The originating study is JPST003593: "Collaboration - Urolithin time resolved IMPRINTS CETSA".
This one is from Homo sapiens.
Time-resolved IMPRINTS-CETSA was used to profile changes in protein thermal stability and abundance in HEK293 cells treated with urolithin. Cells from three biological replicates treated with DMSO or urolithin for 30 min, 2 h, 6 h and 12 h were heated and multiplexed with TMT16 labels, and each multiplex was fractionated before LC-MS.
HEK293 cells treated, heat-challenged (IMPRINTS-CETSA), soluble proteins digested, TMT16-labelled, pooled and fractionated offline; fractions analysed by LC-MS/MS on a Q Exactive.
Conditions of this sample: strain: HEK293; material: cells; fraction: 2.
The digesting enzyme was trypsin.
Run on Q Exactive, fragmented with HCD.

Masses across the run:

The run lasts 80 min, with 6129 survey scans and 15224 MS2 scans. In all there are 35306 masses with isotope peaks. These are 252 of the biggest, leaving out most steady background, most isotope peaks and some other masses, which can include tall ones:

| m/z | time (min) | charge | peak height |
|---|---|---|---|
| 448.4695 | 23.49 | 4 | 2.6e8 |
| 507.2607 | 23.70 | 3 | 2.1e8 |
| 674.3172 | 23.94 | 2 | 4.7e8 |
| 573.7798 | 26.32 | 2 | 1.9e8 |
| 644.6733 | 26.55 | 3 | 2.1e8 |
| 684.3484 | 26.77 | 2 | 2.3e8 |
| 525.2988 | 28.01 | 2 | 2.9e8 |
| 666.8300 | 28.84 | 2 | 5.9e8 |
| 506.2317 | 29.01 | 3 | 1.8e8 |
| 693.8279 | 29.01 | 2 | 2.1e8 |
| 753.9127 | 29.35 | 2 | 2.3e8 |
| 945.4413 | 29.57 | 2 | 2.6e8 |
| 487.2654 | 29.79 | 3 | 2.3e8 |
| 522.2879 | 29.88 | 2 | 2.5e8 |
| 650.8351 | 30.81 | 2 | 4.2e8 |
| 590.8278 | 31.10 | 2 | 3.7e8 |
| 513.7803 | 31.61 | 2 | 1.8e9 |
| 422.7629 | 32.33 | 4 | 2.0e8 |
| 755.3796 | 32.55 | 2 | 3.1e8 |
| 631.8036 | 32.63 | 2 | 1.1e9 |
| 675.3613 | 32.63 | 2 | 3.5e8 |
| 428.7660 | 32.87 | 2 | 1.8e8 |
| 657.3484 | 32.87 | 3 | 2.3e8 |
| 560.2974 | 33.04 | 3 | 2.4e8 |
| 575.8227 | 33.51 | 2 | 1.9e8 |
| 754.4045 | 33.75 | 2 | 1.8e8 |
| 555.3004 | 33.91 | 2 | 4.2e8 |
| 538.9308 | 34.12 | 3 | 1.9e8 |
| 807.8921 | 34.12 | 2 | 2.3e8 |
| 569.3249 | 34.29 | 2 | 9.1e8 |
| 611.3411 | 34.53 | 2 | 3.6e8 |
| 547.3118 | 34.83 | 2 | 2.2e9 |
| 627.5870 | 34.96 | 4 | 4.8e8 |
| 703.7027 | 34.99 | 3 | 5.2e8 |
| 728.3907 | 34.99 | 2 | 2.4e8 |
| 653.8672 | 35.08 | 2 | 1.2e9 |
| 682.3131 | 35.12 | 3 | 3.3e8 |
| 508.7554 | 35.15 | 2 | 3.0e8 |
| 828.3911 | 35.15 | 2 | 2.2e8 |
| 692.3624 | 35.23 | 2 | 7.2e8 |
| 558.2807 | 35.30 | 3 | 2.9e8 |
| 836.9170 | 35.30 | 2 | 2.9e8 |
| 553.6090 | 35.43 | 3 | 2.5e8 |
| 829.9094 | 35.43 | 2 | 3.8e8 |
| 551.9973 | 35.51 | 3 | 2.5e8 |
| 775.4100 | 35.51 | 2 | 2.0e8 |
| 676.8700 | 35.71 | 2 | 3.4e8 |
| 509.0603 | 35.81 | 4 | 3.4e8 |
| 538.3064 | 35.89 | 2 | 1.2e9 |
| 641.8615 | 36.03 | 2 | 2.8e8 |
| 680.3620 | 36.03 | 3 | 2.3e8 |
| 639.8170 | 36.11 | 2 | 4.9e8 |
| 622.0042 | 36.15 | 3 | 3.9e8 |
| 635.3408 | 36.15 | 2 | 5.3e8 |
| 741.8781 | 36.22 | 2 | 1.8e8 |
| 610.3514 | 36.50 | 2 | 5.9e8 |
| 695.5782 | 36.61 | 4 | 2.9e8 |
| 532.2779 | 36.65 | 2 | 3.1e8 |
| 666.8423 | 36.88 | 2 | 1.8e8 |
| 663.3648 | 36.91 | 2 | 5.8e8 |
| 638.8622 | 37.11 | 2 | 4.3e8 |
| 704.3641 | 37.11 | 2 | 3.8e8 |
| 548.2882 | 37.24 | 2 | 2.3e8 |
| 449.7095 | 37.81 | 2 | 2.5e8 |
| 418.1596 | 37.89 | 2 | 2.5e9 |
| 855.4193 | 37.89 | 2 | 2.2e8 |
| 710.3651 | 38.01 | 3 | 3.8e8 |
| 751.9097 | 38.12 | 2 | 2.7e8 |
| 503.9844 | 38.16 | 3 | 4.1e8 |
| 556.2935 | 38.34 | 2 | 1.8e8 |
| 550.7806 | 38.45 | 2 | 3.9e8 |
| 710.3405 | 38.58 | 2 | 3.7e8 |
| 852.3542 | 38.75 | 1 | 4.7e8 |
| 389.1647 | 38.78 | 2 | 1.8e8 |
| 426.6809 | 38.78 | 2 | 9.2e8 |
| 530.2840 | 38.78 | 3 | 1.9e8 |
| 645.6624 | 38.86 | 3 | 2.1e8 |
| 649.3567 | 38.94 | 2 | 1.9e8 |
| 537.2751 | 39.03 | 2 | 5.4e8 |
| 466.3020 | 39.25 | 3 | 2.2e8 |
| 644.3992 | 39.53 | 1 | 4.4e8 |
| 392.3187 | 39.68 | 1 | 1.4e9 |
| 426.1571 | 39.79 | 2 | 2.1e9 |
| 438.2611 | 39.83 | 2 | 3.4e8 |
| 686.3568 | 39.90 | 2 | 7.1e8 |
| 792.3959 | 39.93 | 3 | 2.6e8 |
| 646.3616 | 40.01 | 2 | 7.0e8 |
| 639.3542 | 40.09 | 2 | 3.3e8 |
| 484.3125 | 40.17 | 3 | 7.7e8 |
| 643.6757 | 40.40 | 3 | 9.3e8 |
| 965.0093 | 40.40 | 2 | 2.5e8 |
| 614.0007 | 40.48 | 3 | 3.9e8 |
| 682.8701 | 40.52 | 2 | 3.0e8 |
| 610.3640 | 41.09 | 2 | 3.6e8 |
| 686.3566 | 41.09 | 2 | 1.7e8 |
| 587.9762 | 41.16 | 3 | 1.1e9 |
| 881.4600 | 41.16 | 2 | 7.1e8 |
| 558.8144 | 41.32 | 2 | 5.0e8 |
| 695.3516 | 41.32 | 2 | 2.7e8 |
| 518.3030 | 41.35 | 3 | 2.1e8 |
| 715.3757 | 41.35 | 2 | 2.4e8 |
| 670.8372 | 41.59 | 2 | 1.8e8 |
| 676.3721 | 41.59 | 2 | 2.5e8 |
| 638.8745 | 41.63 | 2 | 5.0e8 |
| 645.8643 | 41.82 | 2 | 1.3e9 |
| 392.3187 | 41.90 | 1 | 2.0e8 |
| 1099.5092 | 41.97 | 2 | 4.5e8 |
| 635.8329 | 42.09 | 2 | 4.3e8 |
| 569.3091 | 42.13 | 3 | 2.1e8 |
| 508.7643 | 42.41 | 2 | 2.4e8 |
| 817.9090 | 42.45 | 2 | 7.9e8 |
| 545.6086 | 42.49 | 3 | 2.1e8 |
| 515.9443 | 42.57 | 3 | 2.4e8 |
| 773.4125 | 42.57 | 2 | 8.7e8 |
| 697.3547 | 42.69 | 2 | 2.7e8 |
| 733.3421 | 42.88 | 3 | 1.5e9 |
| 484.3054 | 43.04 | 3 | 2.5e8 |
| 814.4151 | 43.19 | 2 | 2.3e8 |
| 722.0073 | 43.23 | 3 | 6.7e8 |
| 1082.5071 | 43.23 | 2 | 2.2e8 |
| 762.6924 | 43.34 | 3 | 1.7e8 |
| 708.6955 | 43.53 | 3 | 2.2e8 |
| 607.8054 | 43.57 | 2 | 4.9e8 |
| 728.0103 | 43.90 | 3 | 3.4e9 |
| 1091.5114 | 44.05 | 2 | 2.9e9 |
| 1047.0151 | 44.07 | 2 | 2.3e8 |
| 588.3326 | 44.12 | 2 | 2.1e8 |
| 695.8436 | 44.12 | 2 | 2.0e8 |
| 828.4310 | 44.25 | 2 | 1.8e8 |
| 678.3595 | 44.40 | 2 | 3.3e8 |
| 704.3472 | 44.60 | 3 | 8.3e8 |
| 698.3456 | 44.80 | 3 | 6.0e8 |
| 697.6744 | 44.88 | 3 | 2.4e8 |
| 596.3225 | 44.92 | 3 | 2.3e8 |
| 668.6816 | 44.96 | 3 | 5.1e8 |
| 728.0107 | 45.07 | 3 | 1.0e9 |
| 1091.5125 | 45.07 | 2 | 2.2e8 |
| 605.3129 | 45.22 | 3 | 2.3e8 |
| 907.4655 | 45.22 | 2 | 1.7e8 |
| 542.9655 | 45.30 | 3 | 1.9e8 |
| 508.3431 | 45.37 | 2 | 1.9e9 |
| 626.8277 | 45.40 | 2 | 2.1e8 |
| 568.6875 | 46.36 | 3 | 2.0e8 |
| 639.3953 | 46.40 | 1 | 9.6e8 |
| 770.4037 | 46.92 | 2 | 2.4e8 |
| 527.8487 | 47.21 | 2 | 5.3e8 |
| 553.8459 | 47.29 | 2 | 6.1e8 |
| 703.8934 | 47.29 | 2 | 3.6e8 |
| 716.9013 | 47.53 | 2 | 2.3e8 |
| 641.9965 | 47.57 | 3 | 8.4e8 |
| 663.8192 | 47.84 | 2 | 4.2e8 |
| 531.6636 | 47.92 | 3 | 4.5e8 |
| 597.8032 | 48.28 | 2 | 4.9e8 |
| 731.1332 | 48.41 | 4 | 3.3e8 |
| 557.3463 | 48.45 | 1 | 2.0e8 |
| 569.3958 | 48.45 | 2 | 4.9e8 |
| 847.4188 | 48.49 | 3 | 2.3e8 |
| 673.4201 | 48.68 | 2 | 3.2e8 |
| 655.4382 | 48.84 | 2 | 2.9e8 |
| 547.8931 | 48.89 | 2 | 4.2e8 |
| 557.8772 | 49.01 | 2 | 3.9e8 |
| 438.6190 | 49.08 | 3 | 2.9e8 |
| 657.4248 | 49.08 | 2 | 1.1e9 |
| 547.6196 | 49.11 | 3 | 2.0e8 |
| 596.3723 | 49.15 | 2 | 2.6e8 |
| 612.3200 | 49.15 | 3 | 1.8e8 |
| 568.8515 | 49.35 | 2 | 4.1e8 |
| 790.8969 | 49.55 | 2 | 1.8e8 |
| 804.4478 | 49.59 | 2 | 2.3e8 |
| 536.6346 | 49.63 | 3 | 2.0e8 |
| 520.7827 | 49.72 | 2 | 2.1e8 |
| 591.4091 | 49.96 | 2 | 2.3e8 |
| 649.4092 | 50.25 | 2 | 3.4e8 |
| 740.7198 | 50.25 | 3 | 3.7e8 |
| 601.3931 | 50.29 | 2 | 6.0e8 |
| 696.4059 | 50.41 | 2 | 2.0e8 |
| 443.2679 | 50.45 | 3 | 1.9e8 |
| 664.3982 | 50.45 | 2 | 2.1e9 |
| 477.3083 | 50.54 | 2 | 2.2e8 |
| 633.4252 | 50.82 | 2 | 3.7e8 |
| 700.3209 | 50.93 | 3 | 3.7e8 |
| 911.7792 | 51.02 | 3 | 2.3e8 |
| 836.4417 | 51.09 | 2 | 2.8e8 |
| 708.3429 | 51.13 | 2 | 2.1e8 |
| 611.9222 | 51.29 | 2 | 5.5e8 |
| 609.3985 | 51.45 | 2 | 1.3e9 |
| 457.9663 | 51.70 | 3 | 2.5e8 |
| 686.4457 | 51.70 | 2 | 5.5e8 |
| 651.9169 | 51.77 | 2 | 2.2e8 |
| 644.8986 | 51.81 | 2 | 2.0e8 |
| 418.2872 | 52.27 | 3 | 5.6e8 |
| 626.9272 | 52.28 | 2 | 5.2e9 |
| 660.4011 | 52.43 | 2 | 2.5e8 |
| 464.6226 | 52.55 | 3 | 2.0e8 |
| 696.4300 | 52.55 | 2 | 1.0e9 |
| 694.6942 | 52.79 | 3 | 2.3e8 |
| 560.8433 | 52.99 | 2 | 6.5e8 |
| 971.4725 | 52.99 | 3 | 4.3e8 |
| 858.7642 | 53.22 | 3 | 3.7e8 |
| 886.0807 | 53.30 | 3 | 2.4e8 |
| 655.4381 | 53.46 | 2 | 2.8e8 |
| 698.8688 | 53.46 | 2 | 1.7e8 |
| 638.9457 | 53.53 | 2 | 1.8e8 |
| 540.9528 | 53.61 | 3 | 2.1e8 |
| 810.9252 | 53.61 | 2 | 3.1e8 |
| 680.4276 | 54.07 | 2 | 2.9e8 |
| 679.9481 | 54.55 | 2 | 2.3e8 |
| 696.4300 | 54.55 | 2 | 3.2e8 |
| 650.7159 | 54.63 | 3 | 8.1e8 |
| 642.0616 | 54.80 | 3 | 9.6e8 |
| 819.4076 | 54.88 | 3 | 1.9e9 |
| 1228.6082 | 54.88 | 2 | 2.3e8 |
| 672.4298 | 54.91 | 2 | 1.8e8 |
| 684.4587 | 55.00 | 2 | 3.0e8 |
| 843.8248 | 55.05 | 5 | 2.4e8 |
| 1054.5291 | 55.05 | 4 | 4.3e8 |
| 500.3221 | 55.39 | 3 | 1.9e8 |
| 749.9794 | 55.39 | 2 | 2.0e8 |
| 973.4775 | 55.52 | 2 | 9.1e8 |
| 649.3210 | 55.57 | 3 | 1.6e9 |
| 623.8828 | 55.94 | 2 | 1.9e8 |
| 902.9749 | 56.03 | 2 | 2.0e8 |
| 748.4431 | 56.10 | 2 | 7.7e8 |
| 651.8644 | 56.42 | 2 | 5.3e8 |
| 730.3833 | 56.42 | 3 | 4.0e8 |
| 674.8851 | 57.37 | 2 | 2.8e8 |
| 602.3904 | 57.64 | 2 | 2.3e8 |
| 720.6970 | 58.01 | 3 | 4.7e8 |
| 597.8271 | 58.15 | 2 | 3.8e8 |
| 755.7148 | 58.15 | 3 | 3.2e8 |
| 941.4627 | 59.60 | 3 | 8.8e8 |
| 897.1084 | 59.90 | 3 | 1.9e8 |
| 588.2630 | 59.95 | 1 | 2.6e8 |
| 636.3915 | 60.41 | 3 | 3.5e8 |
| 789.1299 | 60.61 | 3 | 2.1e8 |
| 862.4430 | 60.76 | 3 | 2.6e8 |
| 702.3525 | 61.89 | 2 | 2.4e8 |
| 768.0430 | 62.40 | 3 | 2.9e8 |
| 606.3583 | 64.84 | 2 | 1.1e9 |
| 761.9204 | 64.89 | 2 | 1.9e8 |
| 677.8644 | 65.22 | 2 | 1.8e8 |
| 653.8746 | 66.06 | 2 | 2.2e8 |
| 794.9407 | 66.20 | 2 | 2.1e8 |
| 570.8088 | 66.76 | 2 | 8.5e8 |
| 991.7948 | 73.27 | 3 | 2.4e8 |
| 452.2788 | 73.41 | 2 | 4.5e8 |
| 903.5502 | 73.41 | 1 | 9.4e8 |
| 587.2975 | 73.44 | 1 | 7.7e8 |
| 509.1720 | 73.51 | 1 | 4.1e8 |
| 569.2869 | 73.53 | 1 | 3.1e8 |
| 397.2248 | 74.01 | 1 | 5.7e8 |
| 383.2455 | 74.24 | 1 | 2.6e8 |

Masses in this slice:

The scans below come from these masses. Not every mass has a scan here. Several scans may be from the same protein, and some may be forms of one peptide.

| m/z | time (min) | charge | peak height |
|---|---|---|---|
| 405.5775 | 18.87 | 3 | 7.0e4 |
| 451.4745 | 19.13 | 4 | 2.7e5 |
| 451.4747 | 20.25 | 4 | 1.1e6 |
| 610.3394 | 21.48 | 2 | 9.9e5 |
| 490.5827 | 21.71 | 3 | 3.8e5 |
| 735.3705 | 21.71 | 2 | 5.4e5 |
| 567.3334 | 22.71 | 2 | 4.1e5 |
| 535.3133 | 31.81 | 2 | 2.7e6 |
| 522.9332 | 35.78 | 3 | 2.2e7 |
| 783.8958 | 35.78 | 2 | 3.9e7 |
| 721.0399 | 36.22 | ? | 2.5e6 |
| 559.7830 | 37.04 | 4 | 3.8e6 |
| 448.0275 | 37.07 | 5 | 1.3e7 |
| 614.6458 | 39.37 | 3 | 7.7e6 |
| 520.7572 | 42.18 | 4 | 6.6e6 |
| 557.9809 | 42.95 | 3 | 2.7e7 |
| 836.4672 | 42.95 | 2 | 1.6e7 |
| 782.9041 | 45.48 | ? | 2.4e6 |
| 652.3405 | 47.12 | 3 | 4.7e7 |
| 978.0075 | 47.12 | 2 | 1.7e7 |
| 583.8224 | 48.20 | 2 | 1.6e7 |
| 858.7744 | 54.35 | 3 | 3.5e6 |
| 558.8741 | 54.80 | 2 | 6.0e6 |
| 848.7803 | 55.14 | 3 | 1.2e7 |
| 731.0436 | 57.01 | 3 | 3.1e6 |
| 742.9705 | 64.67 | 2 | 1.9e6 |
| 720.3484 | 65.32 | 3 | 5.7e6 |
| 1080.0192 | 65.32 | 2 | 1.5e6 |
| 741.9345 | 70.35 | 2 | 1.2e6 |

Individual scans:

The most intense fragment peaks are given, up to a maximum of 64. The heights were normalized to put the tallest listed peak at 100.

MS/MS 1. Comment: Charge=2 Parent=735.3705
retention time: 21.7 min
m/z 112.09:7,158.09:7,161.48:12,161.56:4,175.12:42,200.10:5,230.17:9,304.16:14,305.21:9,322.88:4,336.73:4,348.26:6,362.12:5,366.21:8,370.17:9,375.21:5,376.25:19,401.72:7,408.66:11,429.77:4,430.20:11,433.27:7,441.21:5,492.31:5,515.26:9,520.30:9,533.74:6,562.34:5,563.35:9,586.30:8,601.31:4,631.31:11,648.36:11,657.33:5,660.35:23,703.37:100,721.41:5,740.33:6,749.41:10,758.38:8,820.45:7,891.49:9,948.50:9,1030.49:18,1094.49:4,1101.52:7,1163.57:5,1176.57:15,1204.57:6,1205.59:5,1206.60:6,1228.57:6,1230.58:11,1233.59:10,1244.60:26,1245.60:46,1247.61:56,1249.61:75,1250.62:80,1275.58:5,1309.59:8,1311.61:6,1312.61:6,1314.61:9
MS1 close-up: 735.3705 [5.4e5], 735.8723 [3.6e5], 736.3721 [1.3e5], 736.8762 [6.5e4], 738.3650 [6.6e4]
Candidate peptides:
  (+304.21)-AGSQTAAGAM(+15.99)ER [99%]
Protein: 2',5'-phosphodiesterase 12 (PDE12, Q6L8Q7)
What each peak is: y1 = 175.12; y2 = 304.16; y11 = 1094.49; b1 = 376.25; b2 = 433.27; b3 = 520.30; b4 = 648.36; b5 = 749.41; b6 = 820.45; b7 = 891.49; b8 = 948.50; y1-NH3 = 158.09; y5-CH4SO = 515.26; y6-CH4SO = 586.30; y7-CH4SO = 657.33; y8-CH4SO = 758.38; y11-CH4SO = 1030.49; a1 = 348.26; a3 = 492.31; a5 = 721.41; prec-CH4SO²⁺ = 703.37; Imm-R-NH3 = 112.09; whole tag = 305.21

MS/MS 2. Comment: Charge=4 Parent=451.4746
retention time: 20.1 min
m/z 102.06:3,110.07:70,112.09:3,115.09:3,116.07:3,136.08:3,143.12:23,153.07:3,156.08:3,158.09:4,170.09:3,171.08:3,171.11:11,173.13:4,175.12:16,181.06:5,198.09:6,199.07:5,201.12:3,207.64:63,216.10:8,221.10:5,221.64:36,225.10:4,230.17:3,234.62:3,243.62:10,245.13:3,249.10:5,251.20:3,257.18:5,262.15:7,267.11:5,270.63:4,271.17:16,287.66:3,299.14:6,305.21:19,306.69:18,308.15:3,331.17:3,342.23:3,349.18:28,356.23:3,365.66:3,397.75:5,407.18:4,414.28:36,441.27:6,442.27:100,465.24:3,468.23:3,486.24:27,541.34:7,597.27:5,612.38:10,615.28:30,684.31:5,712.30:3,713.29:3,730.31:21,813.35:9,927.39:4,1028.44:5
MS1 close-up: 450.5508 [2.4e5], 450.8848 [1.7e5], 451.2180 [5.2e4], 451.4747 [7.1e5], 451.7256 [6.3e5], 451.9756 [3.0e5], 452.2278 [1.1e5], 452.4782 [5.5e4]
Candidate peptides:
  (+304.21)-HVAVTNM(+15.99)N(+0.98)EHSSR [99%]
Protein: Kinesin-1 heavy chain (KIF5B, P33176) (or a close relative)
What each peak is: y1 = 175.12; y2 = 262.15; y3 = 349.18; y4 = 486.24; y4²⁺ = 243.62; y5 = 615.28; y5²⁺ = 308.15; y6 = 730.31; y6²⁺ = 365.66; b1 = 442.27; b1²⁺ = 221.64; b2 = 541.34; b2²⁺ = 271.17; b3 = 612.38; b3²⁺ = 306.69; b4²⁺ = 356.23; y1-NH3 = 158.09; y2-NH3 = 245.13; y3-H2O = 331.17; y4-H2O = 468.23; y4-H2O²⁺ = 234.62; y5-H2O = 597.27; y5-H2O²⁺ = 299.14; y6-H2O = 712.30; y6-NH3 = 713.29; y7-CH4SO = 813.35; y8-CH4SO = 927.39; y9-CH4SO = 1028.44; b5-H2O²⁺ = 397.75; a1 = 414.28; int(VA-CO) = 143.12; int(VA) = 171.11; int(VT-CO) = 173.13; int(TN-H2O) = 198.09; int(VT) = 201.12; int(TN) = 216.10; int(HS) = 225.10; int(EH-H2O) = 249.10; int(EH) = 267.11; Imm-E = 102.06; Imm-H = 110.07; Imm-R-NH3 = 112.09; whole tag = 305.21

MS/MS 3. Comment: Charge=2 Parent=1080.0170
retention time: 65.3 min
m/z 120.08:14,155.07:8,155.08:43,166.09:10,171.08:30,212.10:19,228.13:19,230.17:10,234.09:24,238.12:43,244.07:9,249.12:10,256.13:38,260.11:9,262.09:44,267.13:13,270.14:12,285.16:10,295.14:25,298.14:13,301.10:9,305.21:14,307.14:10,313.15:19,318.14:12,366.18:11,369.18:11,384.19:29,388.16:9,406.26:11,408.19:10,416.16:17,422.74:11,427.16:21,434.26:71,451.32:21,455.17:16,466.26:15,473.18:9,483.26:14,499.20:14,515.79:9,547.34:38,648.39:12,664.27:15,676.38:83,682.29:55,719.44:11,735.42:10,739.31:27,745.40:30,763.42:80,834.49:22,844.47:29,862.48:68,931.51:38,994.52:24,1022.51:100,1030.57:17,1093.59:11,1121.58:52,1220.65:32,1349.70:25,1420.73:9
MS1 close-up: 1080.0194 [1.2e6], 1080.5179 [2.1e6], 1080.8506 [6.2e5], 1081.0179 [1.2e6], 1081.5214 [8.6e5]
Candidate peptides:
  (+304.21)-ELESVC(+57.02)VVEAGPGTC(+57.02)TF [99%]
Protein: 2',5'-phosphodiesterase 12 (PDE12, Q6L8Q7)
What each peak is: y1 = 166.09; y2 = 267.13; y3 = 427.16; y6 = 682.29; y7 = 739.31; b1 = 434.26; b2 = 547.34; b3 = 676.38; b4 = 763.42; b5 = 862.48; b6 = 1022.51; b7 = 1121.58; b8 = 1220.65; b9 = 1349.70; b10 = 1420.73; y2-H2O = 249.12; y6-H2O = 664.27; b4-H2O = 745.40; b5-H2O = 844.47; a1 = 406.26; a3 = 648.39; a4 = 735.42; a5 = 834.49; a6 = 994.52; a7 = 1093.59; int(GP) = 155.08; int(GPG) = 212.10; int(TC(+57.02)-CO) = 234.09; int(PGT-H2O) = 238.12; int(TC(+57.02)-H2O) = 244.07; int(PGT) = 256.13; int(VC(+57.02)) = 260.11; int(TC(+57.02)) = 262.09; int(GPGT) = 313.15; int(PGTC(+57.02)) = 416.16; Imm-F = 120.08; whole tag = 305.21

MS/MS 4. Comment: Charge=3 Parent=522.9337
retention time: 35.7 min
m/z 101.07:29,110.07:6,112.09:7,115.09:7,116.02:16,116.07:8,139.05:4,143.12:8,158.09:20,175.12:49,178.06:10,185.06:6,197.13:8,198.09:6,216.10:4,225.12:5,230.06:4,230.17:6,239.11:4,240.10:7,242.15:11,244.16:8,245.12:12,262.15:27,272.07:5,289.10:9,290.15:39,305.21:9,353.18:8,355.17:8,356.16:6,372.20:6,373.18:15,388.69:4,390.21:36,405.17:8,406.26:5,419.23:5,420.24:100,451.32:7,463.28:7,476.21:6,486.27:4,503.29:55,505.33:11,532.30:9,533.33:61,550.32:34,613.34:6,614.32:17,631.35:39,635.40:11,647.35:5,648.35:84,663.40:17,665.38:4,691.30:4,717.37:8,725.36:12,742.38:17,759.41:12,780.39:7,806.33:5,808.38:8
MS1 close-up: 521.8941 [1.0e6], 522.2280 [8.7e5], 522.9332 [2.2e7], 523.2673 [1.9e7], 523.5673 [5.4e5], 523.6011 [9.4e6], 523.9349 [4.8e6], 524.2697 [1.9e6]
Candidate peptides:
  (+304.21)-DLDC(+57.02)QQLQSR [99%]
Protein: Early endosome antigen 1 (EEA1, Q15075)
What each peak is: y1 = 175.12; y2 = 262.15; y3 = 390.21; y4 = 503.29; y5 = 631.35; y6 = 759.41; b1 = 420.24; b2 = 533.33; b3 = 648.35; b4 = 808.38; y1-NH3 = 158.09; y2-NH3 = 245.12; y3-H2O = 372.20; y3-NH3 = 373.18; y4-NH3 = 486.27; y5-H2O = 613.34; y5-NH3 = 614.32; y6-NH3 = 742.38; a2 = 505.33; a4 = 780.39; int(QS-H2O) = 198.09; int(QS) = 216.10; int(QL) = 242.15; int(C(+57.02)Q) = 289.10; Imm-Q = 101.07; Imm-R-NH3 = 112.09; whole tag = 305.21

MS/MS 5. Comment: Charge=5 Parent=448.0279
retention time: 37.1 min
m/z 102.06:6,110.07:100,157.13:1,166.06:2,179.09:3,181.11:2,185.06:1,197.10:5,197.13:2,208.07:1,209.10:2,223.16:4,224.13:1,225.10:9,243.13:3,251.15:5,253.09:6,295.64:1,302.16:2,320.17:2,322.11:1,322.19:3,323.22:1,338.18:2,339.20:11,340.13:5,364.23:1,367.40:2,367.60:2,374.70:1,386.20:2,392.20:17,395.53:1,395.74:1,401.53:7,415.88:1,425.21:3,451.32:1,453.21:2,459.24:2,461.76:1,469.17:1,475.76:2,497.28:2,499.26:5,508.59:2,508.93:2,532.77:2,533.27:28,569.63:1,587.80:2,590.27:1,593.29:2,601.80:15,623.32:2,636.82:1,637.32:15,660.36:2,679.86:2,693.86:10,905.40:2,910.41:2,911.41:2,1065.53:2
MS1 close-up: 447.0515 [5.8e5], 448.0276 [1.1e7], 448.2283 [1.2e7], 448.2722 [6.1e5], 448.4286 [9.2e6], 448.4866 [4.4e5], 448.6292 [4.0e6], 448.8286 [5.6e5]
Candidate peptides:
  (+304.21)-RTDLC(+57.02)DHALHISHDEL [95%]
Protein: Protein canopy homolog 2 (CNPY2, Q9Y2B0)
What each peak is: b3²⁺ = 339.20; b4²⁺ = 395.74; b5²⁺ = 475.76; b6 = 1065.53; b6²⁺ = 533.27; b7²⁺ = 601.80; b7³⁺ = 401.53; b8²⁺ = 637.32; b8³⁺ = 425.21; b9²⁺ = 693.86; b10³⁺ = 508.59; y2-H2O = 243.13; b3-NH3 = 660.36; int(HA-CO) = 181.11; int(SH-CO) = 197.10; int(HA) = 209.10; int(LH-CO) = 223.16; int(SH) = 225.10; int(LH) = 251.15; int(DH) = 253.09; int(HIS-H2O) = 320.17; int(SHD-H2O) = 322.11; int(HAL) = 322.19; int(HIS) = 338.18; int(SHD) = 340.13; int(LHI) = 364.23; int(ISHD) = 453.21; int(HALH) = 459.24; int(SHDE) = 469.17; Imm-E = 102.06; Imm-H = 110.07; b10³⁺ iso1 = 508.93

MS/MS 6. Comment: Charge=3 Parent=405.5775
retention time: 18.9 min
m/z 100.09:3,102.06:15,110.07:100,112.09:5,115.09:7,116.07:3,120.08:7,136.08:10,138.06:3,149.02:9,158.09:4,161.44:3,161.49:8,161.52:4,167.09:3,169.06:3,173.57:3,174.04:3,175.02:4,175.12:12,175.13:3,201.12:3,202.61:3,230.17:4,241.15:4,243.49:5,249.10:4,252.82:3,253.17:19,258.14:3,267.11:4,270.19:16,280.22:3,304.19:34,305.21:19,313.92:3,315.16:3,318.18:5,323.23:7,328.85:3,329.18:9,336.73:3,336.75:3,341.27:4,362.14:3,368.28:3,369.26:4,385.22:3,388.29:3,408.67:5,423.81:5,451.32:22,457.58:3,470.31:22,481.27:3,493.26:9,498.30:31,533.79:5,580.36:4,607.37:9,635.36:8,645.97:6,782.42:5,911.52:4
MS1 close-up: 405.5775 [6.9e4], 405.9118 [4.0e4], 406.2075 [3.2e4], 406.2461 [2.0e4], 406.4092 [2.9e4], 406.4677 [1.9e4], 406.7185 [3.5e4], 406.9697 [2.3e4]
Candidate peptides:
  LRVEHEK(+304.21) [95%]
Protein: Kinesin-1 heavy chain (KIF5B, P33176)
What each peak is: y1 = 451.32; y2 = 580.36; b2 = 270.19; b3 = 369.26; b4 = 498.30; b5 = 635.36; b5²⁺ = 318.18; b2-NH3 = 253.17; b4-NH3 = 481.27; a3 = 341.27; a4 = 470.31; a5 = 607.37; int(EH-H2O) = 249.10; int(EH) = 267.11; int(RVE) = 385.22; Imm-E = 102.06; Imm-H = 110.07; Imm-R-NH3 = 112.09; whole tag = 305.21

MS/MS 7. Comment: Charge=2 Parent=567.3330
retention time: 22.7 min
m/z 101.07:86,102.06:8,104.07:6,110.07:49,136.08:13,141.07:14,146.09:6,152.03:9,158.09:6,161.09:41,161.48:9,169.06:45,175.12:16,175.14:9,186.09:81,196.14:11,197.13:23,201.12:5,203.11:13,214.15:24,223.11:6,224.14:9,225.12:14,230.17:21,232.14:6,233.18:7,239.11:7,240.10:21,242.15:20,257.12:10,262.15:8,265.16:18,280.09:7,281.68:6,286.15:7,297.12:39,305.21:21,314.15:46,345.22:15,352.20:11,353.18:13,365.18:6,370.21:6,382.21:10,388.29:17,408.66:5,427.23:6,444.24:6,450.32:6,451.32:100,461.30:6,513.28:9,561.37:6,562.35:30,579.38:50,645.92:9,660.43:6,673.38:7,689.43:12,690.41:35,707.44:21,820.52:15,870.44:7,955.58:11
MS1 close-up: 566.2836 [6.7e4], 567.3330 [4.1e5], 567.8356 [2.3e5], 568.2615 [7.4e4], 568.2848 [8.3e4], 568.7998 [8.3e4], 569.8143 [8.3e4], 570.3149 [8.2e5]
Candidate peptides:
  GQQLQQK(+304.21) [98%]
Protein: Secernin-2 (SCRN2, Q96FV2)
What each peak is: y1 = 451.32; y2 = 579.38; y3 = 707.44; y4 = 820.52; b2 = 186.09; b3 = 314.15; b4 = 427.23; y2-H2O = 561.37; y2-NH3 = 562.35; y3-H2O = 689.43; y3-NH3 = 690.41; b2-NH3 = 169.06; b3-NH3 = 297.12; a2 = 158.09; a3 = 286.15; int(QL-CO) = 214.15; int(QL) = 242.15; int(QQ) = 257.12; int(QQL) = 370.21; Imm-Q = 101.07; whole tag = 305.21

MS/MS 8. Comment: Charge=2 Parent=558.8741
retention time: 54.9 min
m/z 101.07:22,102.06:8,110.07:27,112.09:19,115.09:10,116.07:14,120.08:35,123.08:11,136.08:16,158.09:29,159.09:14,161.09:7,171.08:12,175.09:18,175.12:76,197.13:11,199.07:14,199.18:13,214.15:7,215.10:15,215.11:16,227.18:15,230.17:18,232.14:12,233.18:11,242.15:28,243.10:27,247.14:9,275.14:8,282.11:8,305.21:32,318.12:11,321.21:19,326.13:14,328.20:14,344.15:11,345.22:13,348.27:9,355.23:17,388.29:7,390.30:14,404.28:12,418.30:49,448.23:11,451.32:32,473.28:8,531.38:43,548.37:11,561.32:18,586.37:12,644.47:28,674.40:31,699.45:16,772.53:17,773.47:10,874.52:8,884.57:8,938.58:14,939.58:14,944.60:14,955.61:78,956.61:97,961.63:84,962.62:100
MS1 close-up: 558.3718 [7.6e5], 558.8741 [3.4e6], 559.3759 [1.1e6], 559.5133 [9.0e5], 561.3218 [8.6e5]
Candidate peptides:
  (+304.21)-LILQIGR [99%]
Protein: UDP-N-acetylglucosamine transferase subunit ALG13 (ALG13, Q9NP73)
What each peak is: y1 = 175.12; y2 = 232.14; y3 = 345.22; y4 = 473.28; y5 = 586.37; y6 = 699.45; b1 = 418.30; b2 = 531.38; b3 = 644.47; b4 = 772.53; y1-NH3 = 158.09; y2-NH3 = 215.11; y3-NH3 = 328.20; a1 = 390.30; int(ILQ) = 355.23; Imm-Q = 101.07; Imm-R-NH3 = 112.09; whole tag = 305.21

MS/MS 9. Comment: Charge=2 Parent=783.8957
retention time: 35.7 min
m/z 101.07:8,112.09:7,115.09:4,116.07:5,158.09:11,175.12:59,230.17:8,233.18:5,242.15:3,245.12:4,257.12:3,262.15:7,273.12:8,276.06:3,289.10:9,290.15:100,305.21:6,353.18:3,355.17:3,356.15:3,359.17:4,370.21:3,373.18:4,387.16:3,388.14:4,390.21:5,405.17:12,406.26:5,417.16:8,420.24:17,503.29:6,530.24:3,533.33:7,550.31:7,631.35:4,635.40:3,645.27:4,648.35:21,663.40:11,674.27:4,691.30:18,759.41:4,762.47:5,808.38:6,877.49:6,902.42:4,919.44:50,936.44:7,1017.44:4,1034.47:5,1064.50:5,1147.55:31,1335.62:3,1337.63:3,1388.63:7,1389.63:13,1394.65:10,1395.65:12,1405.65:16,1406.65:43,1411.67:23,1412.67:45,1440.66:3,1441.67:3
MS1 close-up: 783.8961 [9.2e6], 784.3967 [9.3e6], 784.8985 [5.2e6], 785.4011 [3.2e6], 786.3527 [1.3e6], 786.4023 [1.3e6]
The same neutral mass as scan 4, at another charge and at about the same time. The peaks in common include that scan's b3, b4, y1, y2, y3, y4, y5 and y6.
Candidate peptides:
  (+304.21)-DLDC(+57.02)QQLQSR [99%]
Protein: Early endosome antigen 1 (EEA1, Q15075)
What each peak is: y1 = 175.12; y2 = 262.15; y3 = 390.21; y4 = 503.29; y5 = 631.35; y6 = 759.41; y7 = 919.44; y8 = 1034.47; y9 = 1147.55; b1 = 420.24; b2 = 533.33; b3 = 648.35; b4 = 808.38; b5 = 936.44; b6 = 1064.50; y1-NH3 = 158.09; y2-NH3 = 245.12; y3-NH3 = 373.18; y7-NH3 = 902.42; y8-NH3 = 1017.44; int(QQL) = 370.21; int(C(+57.02)QQ) = 417.16; int(C(+57.02)QQL) = 530.24; Imm-Q = 101.07; Imm-R-NH3 = 112.09; whole tag = 305.21

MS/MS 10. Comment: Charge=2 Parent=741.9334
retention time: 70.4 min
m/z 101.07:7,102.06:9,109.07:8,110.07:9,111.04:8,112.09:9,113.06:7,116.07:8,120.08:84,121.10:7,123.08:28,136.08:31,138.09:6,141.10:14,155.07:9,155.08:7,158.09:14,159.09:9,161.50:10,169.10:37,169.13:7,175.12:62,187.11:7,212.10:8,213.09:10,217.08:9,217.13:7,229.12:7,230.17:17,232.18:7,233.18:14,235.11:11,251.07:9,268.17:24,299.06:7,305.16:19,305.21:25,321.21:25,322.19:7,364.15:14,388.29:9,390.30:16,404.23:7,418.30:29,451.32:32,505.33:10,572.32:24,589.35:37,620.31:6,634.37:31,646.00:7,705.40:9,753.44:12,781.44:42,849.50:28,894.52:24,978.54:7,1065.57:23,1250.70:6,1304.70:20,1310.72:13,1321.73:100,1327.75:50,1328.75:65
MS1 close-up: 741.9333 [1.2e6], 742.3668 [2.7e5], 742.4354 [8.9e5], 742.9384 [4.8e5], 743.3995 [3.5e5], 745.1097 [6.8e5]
Candidate peptides:
  (+304.21)-LSEFIPAVFR [99%]
Protein: WASH complex subunit 5 (WASHC5, Q12768)
What each peak is: y1 = 175.12; y2 = 322.19; y5 = 589.35; y7 = 849.50; y8 = 978.54; y9 = 1065.57; b1 = 418.30; b2 = 505.33; b3 = 634.37; b4 = 781.44; b5 = 894.52; y1-NH3 = 158.09; y2-NH3 = 305.16; y3-NH3 = 404.23; y5-NH3 = 572.32; a1 = 390.30; a4 = 753.44; int(PAV) = 268.17; int(SEF) = 364.15; Imm-E = 102.06; Imm-R-NH3 = 112.09; Imm-F = 120.08; whole tag = 305.21

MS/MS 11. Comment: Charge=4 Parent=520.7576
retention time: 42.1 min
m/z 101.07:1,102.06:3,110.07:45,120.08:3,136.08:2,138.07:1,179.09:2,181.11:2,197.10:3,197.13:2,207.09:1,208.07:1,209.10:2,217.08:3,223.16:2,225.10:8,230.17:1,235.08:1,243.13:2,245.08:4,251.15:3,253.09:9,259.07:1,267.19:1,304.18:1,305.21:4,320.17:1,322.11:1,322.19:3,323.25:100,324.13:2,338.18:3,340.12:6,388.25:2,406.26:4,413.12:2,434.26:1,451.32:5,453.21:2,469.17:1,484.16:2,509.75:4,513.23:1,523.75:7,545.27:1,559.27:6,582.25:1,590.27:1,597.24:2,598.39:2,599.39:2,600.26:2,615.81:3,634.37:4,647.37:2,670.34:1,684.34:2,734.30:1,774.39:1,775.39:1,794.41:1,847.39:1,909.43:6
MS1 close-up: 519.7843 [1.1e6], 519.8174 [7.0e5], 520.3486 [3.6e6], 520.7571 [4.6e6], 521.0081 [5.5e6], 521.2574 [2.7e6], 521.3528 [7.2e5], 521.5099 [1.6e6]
Relative to scan 5, the neutral mass is about 156.10 Da lighter. Moved by the same mass, divided by the ion's charge: that scan's b6 to 909.43 (b5 here), b7²⁺ to 523.75 (b6²⁺ here), b8²⁺ to 559.27 (b7²⁺ here), b9²⁺ to 615.81 (b8²⁺ here).
Candidate peptides:
  (+304.21)-TDLC(+57.02)DHALHISHDEL [99%]
Protein: Protein canopy homolog 2 (CNPY2, Q9Y2B0)
What each peak is: y4 = 513.23; y5 = 600.26; b1 = 406.26; b3 = 634.37; b4 = 794.41; b5 = 909.43; b6²⁺ = 523.75; b7²⁺ = 559.27; b8²⁺ = 615.81; b9²⁺ = 684.34; y2-H2O = 243.13; y5-H2O = 582.25; b11-H2O²⁺ = 775.39; int(HIS-H2O) = 320.17; int(SHD-H2O) = 322.11; int(HAL) = 322.19; int(DHA) = 324.13; int(HIS) = 338.18; int(SHD) = 340.12; int(C(+57.02)DH) = 413.12; int(ISHD) = 453.21; int(SHDE) = 469.17; int(C(+57.02)DHA) = 484.16; Imm-E = 102.06; Imm-H = 110.07; whole tag = 305.21

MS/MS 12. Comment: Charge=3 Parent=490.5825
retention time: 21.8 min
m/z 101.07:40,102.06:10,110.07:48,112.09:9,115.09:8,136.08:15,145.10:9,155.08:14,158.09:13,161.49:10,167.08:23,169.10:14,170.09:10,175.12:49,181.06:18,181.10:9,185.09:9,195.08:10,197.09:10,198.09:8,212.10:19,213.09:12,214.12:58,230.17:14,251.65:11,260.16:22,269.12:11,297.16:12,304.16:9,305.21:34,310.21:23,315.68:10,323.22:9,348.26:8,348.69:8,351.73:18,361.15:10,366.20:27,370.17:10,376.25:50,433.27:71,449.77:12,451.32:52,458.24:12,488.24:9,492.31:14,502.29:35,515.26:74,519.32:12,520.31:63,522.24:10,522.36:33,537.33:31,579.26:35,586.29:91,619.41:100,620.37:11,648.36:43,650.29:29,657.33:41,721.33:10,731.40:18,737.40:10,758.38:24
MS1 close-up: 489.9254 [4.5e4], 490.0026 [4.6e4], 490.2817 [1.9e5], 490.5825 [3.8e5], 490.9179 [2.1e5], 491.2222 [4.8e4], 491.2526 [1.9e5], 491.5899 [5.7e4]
The same neutral mass as scan 1, in a different charge state and at about the same time. Shared peaks include that scan's b1, b2, b3, b4, y1 and y2.
Candidate peptides:
  (+304.21)-AGSQTAAGAM(+15.99)ER [99%]
Protein: 2',5'-phosphodiesterase 12 (PDE12, Q6L8Q7)
What each peak is: y1 = 175.12; y2 = 304.16; y4 = 522.24; y5 = 579.26; y6 = 650.29; y7 = 721.33; b1 = 376.25; b2 = 433.27; b3 = 520.31; b4 = 648.36; y1-NH3 = 158.09; y4-CH4SO = 458.24; y5-CH4SO = 515.26; y6-CH4SO = 586.29; y7-CH4SO = 657.33; y8-CH4SO = 758.38; b3-H2O = 502.29; b5-H2O = 731.40; a1 = 348.26; a3 = 492.31; a4 = 620.37; Imm-Q = 101.07; Imm-E = 102.06; Imm-R-NH3 = 112.09; whole tag = 305.21

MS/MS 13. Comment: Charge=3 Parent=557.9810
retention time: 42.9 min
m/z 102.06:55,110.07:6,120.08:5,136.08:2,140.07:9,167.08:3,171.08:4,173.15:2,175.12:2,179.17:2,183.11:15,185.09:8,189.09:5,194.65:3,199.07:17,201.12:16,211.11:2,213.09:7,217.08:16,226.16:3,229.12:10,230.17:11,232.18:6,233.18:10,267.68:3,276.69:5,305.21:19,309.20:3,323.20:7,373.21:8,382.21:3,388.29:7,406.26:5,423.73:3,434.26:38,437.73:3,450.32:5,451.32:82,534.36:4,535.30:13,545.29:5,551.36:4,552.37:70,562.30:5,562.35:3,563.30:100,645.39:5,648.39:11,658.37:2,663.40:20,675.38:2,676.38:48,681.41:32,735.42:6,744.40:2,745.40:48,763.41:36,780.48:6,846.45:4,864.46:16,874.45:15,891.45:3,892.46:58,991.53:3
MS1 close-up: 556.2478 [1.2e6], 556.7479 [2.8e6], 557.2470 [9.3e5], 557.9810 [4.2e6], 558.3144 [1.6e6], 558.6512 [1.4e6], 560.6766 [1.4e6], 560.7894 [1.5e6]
Candidate peptides:
  (+304.21)-EELSEVETK(+304.21) [99%]
Protein: Early endosome antigen 1 (EEA1, Q15075)
What each peak is: y1 = 451.32; y1²⁺ = 226.16; y2 = 552.37; y2²⁺ = 276.69; y3 = 681.41; y4 = 780.48; b1 = 434.26; b2 = 563.30; b3 = 676.38; b4 = 763.41; b5 = 892.46; b6 = 991.53; y2-H2O = 534.36; y2-H2O²⁺ = 267.68; y3-H2O = 663.40; b2-H2O = 545.29; b3-H2O = 658.37; b4-H2O = 745.40; b5-H2O = 874.45; a1 = 406.26; a2 = 535.30; a3 = 648.39; a4 = 735.42; a5 = 864.46; int(LS-H2O) = 183.11; int(SE-CO) = 189.09; int(SE-H2O) = 199.07; int(LS) = 201.12; int(EV-H2O) = 211.11; int(SE) = 217.08; int(EV) = 229.12; Imm-E = 102.06; whole tag = 305.21

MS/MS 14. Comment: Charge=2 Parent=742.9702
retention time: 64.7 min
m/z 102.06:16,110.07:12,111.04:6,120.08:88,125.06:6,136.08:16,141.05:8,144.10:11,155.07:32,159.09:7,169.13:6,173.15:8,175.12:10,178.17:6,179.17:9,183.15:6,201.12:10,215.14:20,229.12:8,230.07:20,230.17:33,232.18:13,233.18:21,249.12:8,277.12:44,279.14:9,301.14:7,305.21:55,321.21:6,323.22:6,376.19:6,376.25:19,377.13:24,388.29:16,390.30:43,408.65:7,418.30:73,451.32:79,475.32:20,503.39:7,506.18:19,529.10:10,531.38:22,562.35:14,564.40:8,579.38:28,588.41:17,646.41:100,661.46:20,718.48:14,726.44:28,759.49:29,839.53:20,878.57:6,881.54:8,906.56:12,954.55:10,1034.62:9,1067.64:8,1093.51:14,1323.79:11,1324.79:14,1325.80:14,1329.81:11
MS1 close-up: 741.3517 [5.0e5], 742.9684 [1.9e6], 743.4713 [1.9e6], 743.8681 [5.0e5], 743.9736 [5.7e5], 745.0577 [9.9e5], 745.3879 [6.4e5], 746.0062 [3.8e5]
Candidate peptides:
  (+304.21)-LIDIFQK(+304.21) [99%]
Protein: Cyclic GMP-AMP phosphodiesterase SMPDL3A (SMPDL3A, Q92484)
What each peak is: y1 = 451.32; y2 = 579.38; y3 = 726.44; y4 = 839.53; y5 = 954.55; y6 = 1067.64; b1 = 418.30; b2 = 531.38; b3 = 646.41; b4 = 759.49; b5 = 906.56; b6 = 1034.62; y2-NH3 = 562.35; a1 = 390.30; a2 = 503.39; a5 = 878.57; int(ID-CO) = 201.12; int(ID) = 229.12; int(DIF) = 376.19; Imm-F = 120.08; whole tag = 305.21

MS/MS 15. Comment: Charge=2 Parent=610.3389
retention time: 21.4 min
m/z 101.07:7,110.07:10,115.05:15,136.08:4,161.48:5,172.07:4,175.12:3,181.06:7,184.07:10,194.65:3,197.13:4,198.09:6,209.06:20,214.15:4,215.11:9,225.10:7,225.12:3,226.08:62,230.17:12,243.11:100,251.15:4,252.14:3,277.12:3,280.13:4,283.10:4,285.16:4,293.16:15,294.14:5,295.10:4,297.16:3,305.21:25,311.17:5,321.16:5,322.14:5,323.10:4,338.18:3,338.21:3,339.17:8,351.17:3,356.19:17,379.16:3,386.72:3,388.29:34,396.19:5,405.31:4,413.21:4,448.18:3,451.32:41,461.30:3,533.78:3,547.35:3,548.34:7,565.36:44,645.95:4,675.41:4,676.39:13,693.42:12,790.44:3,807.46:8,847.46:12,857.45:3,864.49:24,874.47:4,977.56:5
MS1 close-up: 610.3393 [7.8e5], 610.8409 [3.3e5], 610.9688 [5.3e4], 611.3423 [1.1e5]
Candidate peptides:
  NQIGNQNK(+304.21) [99%]
Protein: Early endosome antigen 1 (EEA1, Q15075)
What each peak is: y1 = 451.32; y2 = 565.36; y3 = 693.42; y4 = 807.46; y5 = 864.49; y6 = 977.56; b2 = 243.11; b3 = 356.19; b4 = 413.21; y2-H2O = 547.35; y2-NH3 = 548.34; y3-H2O = 675.41; y3-NH3 = 676.39; y4-NH3 = 790.44; y5-NH3 = 847.46; b2-H2O = 225.10; b2-NH3 = 226.08; b3-H2O = 338.18; b3-NH3 = 339.17; b4-NH3 = 396.19; a2 = 215.11; int(GN) = 172.07; int(IGN) = 285.16; Imm-Q = 101.07; whole tag = 305.21

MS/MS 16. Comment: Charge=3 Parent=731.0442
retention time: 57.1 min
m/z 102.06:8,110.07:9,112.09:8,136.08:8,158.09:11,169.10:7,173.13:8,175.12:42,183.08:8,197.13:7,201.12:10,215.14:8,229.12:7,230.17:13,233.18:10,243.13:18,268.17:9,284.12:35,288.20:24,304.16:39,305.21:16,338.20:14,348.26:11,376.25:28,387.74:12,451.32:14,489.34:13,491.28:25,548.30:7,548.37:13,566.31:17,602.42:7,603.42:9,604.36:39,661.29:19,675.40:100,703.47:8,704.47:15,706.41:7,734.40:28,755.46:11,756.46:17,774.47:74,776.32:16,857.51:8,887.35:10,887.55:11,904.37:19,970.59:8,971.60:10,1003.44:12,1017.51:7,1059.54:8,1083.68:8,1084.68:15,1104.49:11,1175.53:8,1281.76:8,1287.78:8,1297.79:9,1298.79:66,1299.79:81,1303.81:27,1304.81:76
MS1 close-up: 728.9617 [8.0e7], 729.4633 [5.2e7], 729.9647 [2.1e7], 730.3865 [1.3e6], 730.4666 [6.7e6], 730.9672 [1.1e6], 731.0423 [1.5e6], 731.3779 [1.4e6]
Candidate peptides:
  (+304.21)-GEIAVLEATVQN(+0.98)NQDER [98%]
Protein: Early endosome antigen 1 (EEA1, Q15075)
What each peak is: y1 = 175.12; y2 = 304.16; y5 = 661.29; y6 = 776.32; y7 = 904.37; y8 = 1003.44; y9 = 1104.49; y10 = 1175.53; b2 = 491.28; b3 = 604.36; b4 = 675.40; b5 = 774.47; b6 = 887.55; y1-NH3 = 158.09; y7-NH3 = 887.35; b5-H2O = 756.46; Imm-E = 102.06; Imm-R-NH3 = 112.09; whole tag = 305.21

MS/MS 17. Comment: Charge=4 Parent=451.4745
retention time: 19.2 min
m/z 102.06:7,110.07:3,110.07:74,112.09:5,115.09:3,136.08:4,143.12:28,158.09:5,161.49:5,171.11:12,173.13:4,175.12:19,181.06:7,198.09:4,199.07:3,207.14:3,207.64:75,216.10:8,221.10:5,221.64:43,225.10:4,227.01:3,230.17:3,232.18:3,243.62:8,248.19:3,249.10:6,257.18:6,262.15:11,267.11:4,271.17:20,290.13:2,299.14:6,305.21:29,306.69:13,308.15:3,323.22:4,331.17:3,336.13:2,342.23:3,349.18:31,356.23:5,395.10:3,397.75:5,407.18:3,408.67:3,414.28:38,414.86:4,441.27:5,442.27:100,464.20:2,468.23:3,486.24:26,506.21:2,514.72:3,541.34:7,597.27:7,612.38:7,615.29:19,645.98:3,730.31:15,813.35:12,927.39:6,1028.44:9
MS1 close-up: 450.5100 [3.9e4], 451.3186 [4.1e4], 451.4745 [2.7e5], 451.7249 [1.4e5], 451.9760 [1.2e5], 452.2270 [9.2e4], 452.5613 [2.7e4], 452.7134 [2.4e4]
The same precursor as scan 2. The peaks in common include that scan's y1, y2, y3, y4, y4²⁺, y5, y5²⁺ and y6.
Candidate peptides:
  (+304.21)-HVAVTNM(+15.99)N(+0.98)EHSSR [99%]
Protein: Kinesin-1 heavy chain (KIF5B, P33176) (or a close relative)
What each peak is: y1 = 175.12; y2 = 262.15; y3 = 349.18; y4 = 486.24; y4²⁺ = 243.62; y5 = 615.29; y5²⁺ = 308.15; y6 = 730.31; b1 = 442.27; b1²⁺ = 221.64; b2 = 541.34; b2²⁺ = 271.17; b3 = 612.38; b3²⁺ = 306.69; b4²⁺ = 356.23; y1-NH3 = 158.09; y3-H2O = 331.17; y4-H2O = 468.23; y5-H2O = 597.27; y5-H2O²⁺ = 299.14; y7-CH4SO = 813.35; y8-CH4SO = 927.39; y9-CH4SO = 1028.44; b5-H2O²⁺ = 397.75; a1 = 414.28; int(VA-CO) = 143.12; int(VA) = 171.11; int(TN-H2O) = 198.09; int(TN) = 216.10; int(HS) = 225.10; int(EH-H2O) = 249.10; int(EH) = 267.11; Imm-E = 102.06; Imm-H = 110.07; Imm-R-NH3 = 112.09; whole tag = 305.21

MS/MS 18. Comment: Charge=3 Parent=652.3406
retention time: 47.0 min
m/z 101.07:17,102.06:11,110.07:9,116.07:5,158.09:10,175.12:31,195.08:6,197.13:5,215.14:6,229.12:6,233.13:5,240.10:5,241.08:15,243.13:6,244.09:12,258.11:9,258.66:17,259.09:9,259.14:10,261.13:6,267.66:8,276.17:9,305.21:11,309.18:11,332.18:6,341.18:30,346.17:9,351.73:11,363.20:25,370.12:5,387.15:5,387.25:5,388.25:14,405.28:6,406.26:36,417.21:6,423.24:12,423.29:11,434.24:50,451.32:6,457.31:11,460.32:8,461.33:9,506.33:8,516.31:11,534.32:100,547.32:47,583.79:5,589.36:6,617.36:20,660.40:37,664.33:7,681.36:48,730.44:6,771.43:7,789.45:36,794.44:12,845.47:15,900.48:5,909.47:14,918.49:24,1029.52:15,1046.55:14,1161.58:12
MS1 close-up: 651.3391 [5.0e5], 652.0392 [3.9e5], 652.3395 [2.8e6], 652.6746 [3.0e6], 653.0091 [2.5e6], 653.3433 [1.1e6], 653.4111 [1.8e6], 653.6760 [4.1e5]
Candidate peptides:
  (+304.21)-TQM(+15.99)LDQEELLASTR [99%]
Protein: Kinesin-1 heavy chain (KIF5B, P33176)
What each peak is: y1 = 175.12; y2 = 276.17; y3 = 363.20; y4 = 434.24; y5 = 547.32; y6 = 660.40; y7 = 789.45; y8 = 918.49; y9 = 1046.55; y10 = 1161.58; b1 = 406.26; b2 = 534.32; b3 = 681.36; b4 = 794.44; b5 = 909.47; y1-NH3 = 158.09; y2-NH3 = 259.14; y3-NH3 = 346.17; y4-NH3 = 417.21; y7-H2O = 771.43; y8-H2O = 900.48; y9-NH3 = 1029.52; b2-H2O = 516.31; b3-CH4SO = 617.36; b3-NH3 = 664.33; b4-CH4SO = 730.44; b5-CH4SO = 845.47; a2 = 506.33; int(EL-CO) = 215.14; int(LD) = 229.12; int(M(+15.99)L-CO) = 233.13; int(QE-H2O) = 240.10; int(EE-H2O) = 241.08; int(EL) = 243.13; int(DQ) = 244.09; int(QE) = 258.11; int(EE) = 259.09; int(M(+15.99)L) = 261.13; int(QEE) = 387.15; Imm-Q = 101.07; Imm-E = 102.06; whole tag = 305.21

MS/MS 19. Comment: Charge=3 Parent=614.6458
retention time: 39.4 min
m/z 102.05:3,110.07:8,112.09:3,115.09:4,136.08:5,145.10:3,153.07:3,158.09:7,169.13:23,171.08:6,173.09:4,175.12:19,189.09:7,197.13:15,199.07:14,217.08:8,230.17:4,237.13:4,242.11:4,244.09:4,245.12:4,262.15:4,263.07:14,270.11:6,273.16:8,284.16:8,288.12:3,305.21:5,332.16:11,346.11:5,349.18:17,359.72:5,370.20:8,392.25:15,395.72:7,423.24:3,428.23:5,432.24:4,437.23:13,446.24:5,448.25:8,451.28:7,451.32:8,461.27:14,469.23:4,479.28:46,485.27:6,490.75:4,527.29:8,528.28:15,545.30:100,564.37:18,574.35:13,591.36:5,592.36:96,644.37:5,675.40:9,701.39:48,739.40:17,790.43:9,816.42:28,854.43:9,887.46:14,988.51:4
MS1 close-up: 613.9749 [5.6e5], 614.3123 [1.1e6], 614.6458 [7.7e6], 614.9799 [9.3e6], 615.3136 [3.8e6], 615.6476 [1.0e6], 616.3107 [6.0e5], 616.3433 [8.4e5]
Candidate peptides:
  (+304.21)-SSLM(+15.99)DTADGVPVSSR [99%]
Protein: Disco-interacting protein 2 homolog B (DIP2B, Q9P265)
What each peak is: y1 = 175.12; y2 = 262.15; y3 = 349.18; y4 = 448.25; y5 = 545.30; y5²⁺ = 273.16; y6 = 644.37; y7 = 701.39; y8 = 816.42; y9 = 887.46; y10 = 988.51; b1 = 392.25; b2 = 479.28; b3 = 592.36; b4 = 739.40; b5 = 854.43; y1-NH3 = 158.09; y2-NH3 = 245.12; y3-NH3 = 332.16; y5-H2O = 527.29; y5-NH3 = 528.28; b2-H2O = 461.27; b3-H2O = 574.35; b4-CH4SO = 675.40; b5-CH4SO = 790.43; a2 = 451.28; a3 = 564.37; int(TA-CO) = 145.10; int(VP-CO) = 169.13; int(TA) = 173.09; int(DT-CO) = 189.09; int(VP) = 197.13; int(DT-H2O) = 199.07; int(DT) = 217.08; int(ADG) = 244.09; int(M(+15.99)D) = 263.07; int(DTA-H2O) = 270.11; int(PVS) = 284.16; int(DTA) = 288.12; Imm-R-NH3 = 112.09; whole tag = 305.21

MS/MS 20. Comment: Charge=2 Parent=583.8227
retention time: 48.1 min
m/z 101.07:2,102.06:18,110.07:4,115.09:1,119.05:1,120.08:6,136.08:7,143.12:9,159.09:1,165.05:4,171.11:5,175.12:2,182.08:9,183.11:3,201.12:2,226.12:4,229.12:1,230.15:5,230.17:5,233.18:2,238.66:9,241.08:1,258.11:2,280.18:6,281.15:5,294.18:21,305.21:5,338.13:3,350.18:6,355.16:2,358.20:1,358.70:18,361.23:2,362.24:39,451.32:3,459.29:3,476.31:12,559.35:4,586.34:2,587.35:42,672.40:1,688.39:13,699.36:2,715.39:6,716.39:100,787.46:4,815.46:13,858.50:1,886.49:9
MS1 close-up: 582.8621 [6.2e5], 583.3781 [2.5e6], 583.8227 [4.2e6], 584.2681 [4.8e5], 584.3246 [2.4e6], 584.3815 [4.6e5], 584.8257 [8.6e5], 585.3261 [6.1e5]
Candidate peptides:
  (+304.21)-GPQEVAVY [99%]
Protein: Early endosome antigen 1 (EEA1, Q15075)
What each peak is: y1 = 182.08; y2 = 281.15; b1 = 362.24; b2 = 459.29; b3 = 587.35; b4 = 716.39; b5 = 815.46; b6 = 886.49; b4-NH3 = 699.36; a3 = 559.35; a4 = 688.39; a5 = 787.46; a6 = 858.50; int(VA-CO) = 143.12; int(VA) = 171.11; int(EV-CO) = 201.12; int(PQ) = 226.12; int(EV) = 229.12; int(QE) = 258.11; int(PQE) = 355.16; Imm-Q = 101.07; Imm-E = 102.06; Imm-Y = 136.08; whole tag = 305.21

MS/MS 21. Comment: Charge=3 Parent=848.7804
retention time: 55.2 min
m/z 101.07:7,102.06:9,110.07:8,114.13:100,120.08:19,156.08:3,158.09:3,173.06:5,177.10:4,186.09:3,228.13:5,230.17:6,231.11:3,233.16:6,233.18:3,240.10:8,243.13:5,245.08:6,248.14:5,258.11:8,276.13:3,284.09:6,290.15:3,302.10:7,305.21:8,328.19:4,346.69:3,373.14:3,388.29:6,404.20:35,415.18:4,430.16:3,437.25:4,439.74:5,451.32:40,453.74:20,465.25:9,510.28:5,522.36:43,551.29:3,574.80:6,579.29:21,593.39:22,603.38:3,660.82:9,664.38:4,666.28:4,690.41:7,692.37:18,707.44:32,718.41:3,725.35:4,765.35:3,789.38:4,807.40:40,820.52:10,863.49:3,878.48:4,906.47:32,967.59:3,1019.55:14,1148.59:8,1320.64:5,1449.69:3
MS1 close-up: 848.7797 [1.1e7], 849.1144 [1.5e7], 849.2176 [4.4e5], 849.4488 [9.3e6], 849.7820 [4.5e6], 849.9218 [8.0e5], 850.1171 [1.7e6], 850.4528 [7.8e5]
Candidate peptides: unknown

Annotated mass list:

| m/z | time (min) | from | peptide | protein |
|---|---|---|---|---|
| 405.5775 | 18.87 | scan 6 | LRVEHEK(+304.21) | KIF5B |
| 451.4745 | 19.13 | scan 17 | (+304.21)-HVAVTNM(+15.99)N(+0.98)EHSSR | KIF5B (or a close relative) |
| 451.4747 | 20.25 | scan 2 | (+304.21)-HVAVTNM(+15.99)N(+0.98)EHSSR | KIF5B (or a close relative) |
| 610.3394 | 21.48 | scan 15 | NQIGNQNK(+304.21) | EEA1 |
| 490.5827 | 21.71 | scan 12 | (+304.21)-AGSQTAAGAM(+15.99)ER | PDE12 |
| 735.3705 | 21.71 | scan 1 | (+304.21)-AGSQTAAGAM(+15.99)ER | PDE12 |
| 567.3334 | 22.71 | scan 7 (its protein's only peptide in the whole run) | GQQLQQK(+304.21) | SCRN2 (rests on one peptide) |
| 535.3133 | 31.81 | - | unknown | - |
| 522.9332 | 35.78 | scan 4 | (+304.21)-DLDC(+57.02)QQLQSR | EEA1 |
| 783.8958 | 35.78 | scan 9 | (+304.21)-DLDC(+57.02)QQLQSR | EEA1 |
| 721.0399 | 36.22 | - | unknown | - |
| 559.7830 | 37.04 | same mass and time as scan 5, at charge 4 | (+304.21)-RTDLC(+57.02)DHALHISHDEL | CNPY2 |
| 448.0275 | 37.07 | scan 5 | (+304.21)-RTDLC(+57.02)DHALHISHDEL | CNPY2 |
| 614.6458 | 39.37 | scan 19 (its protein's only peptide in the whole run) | (+304.21)-SSLM(+15.99)DTADGVPVSSR | DIP2B (rests on one peptide) |
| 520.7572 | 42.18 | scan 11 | (+304.21)-TDLC(+57.02)DHALHISHDEL | CNPY2 |
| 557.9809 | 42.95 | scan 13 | (+304.21)-EELSEVETK(+304.21) | EEA1 |
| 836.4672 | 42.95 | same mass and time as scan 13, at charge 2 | (+304.21)-EELSEVETK(+304.21) | EEA1 |
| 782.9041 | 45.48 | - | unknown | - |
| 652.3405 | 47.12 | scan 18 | (+304.21)-TQM(+15.99)LDQEELLASTR | KIF5B |
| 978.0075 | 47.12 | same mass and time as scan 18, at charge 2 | (+304.21)-TQM(+15.99)LDQEELLASTR | KIF5B |
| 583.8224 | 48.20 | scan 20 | (+304.21)-GPQEVAVY | EEA1 |
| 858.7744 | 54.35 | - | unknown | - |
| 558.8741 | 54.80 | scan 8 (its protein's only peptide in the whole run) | (+304.21)-LILQIGR | ALG13 (rests on one peptide) |
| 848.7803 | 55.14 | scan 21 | unknown | - |
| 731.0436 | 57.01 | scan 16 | (+304.21)-GEIAVLEATVQN(+0.98)NQDER | EEA1 |
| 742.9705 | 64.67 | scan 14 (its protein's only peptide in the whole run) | (+304.21)-LIDIFQK(+304.21) | SMPDL3A (rests on one peptide) |
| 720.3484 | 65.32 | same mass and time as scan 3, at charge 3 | (+304.21)-ELESVC(+57.02)VVEAGPGTC(+57.02)TF | PDE12 |
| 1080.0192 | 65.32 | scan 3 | (+304.21)-ELESVC(+57.02)VVEAGPGTC(+57.02)TF | PDE12 |
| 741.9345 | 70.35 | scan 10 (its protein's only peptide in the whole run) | (+304.21)-LSEFIPAVFR | WASHC5 (rests on one peptide) |

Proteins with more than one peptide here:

- Scans 1, 3 and 12: 2 peptides of 2',5'-phosphodiesterase 12 (PDE12, Q6L8Q7). These scans cover residues 26-37 and 263-279 of its 609 residues.
- Scans 2, 6, 17 and 18: 3 peptides of Kinesin-1 heavy chain (KIF5B, P33176). These scans cover residues 191-203, 451-464 and 747-753 of its 963 residues. 1 of the peptides could also come from a close relative.
- Scans 4, 9, 13, 15, 16 and 20: 5 peptides of Early endosome antigen 1 (EEA1, Q15075). These scans cover residues 279-286, 343-352, 379-387, 1068-1075 and 1276-1292 of its 1411 residues.
- Scans 5 and 11: 2 peptides of Protein canopy homolog 2 (CNPY2, Q9Y2B0). These scans cover residues 167-182 of its 182 residues.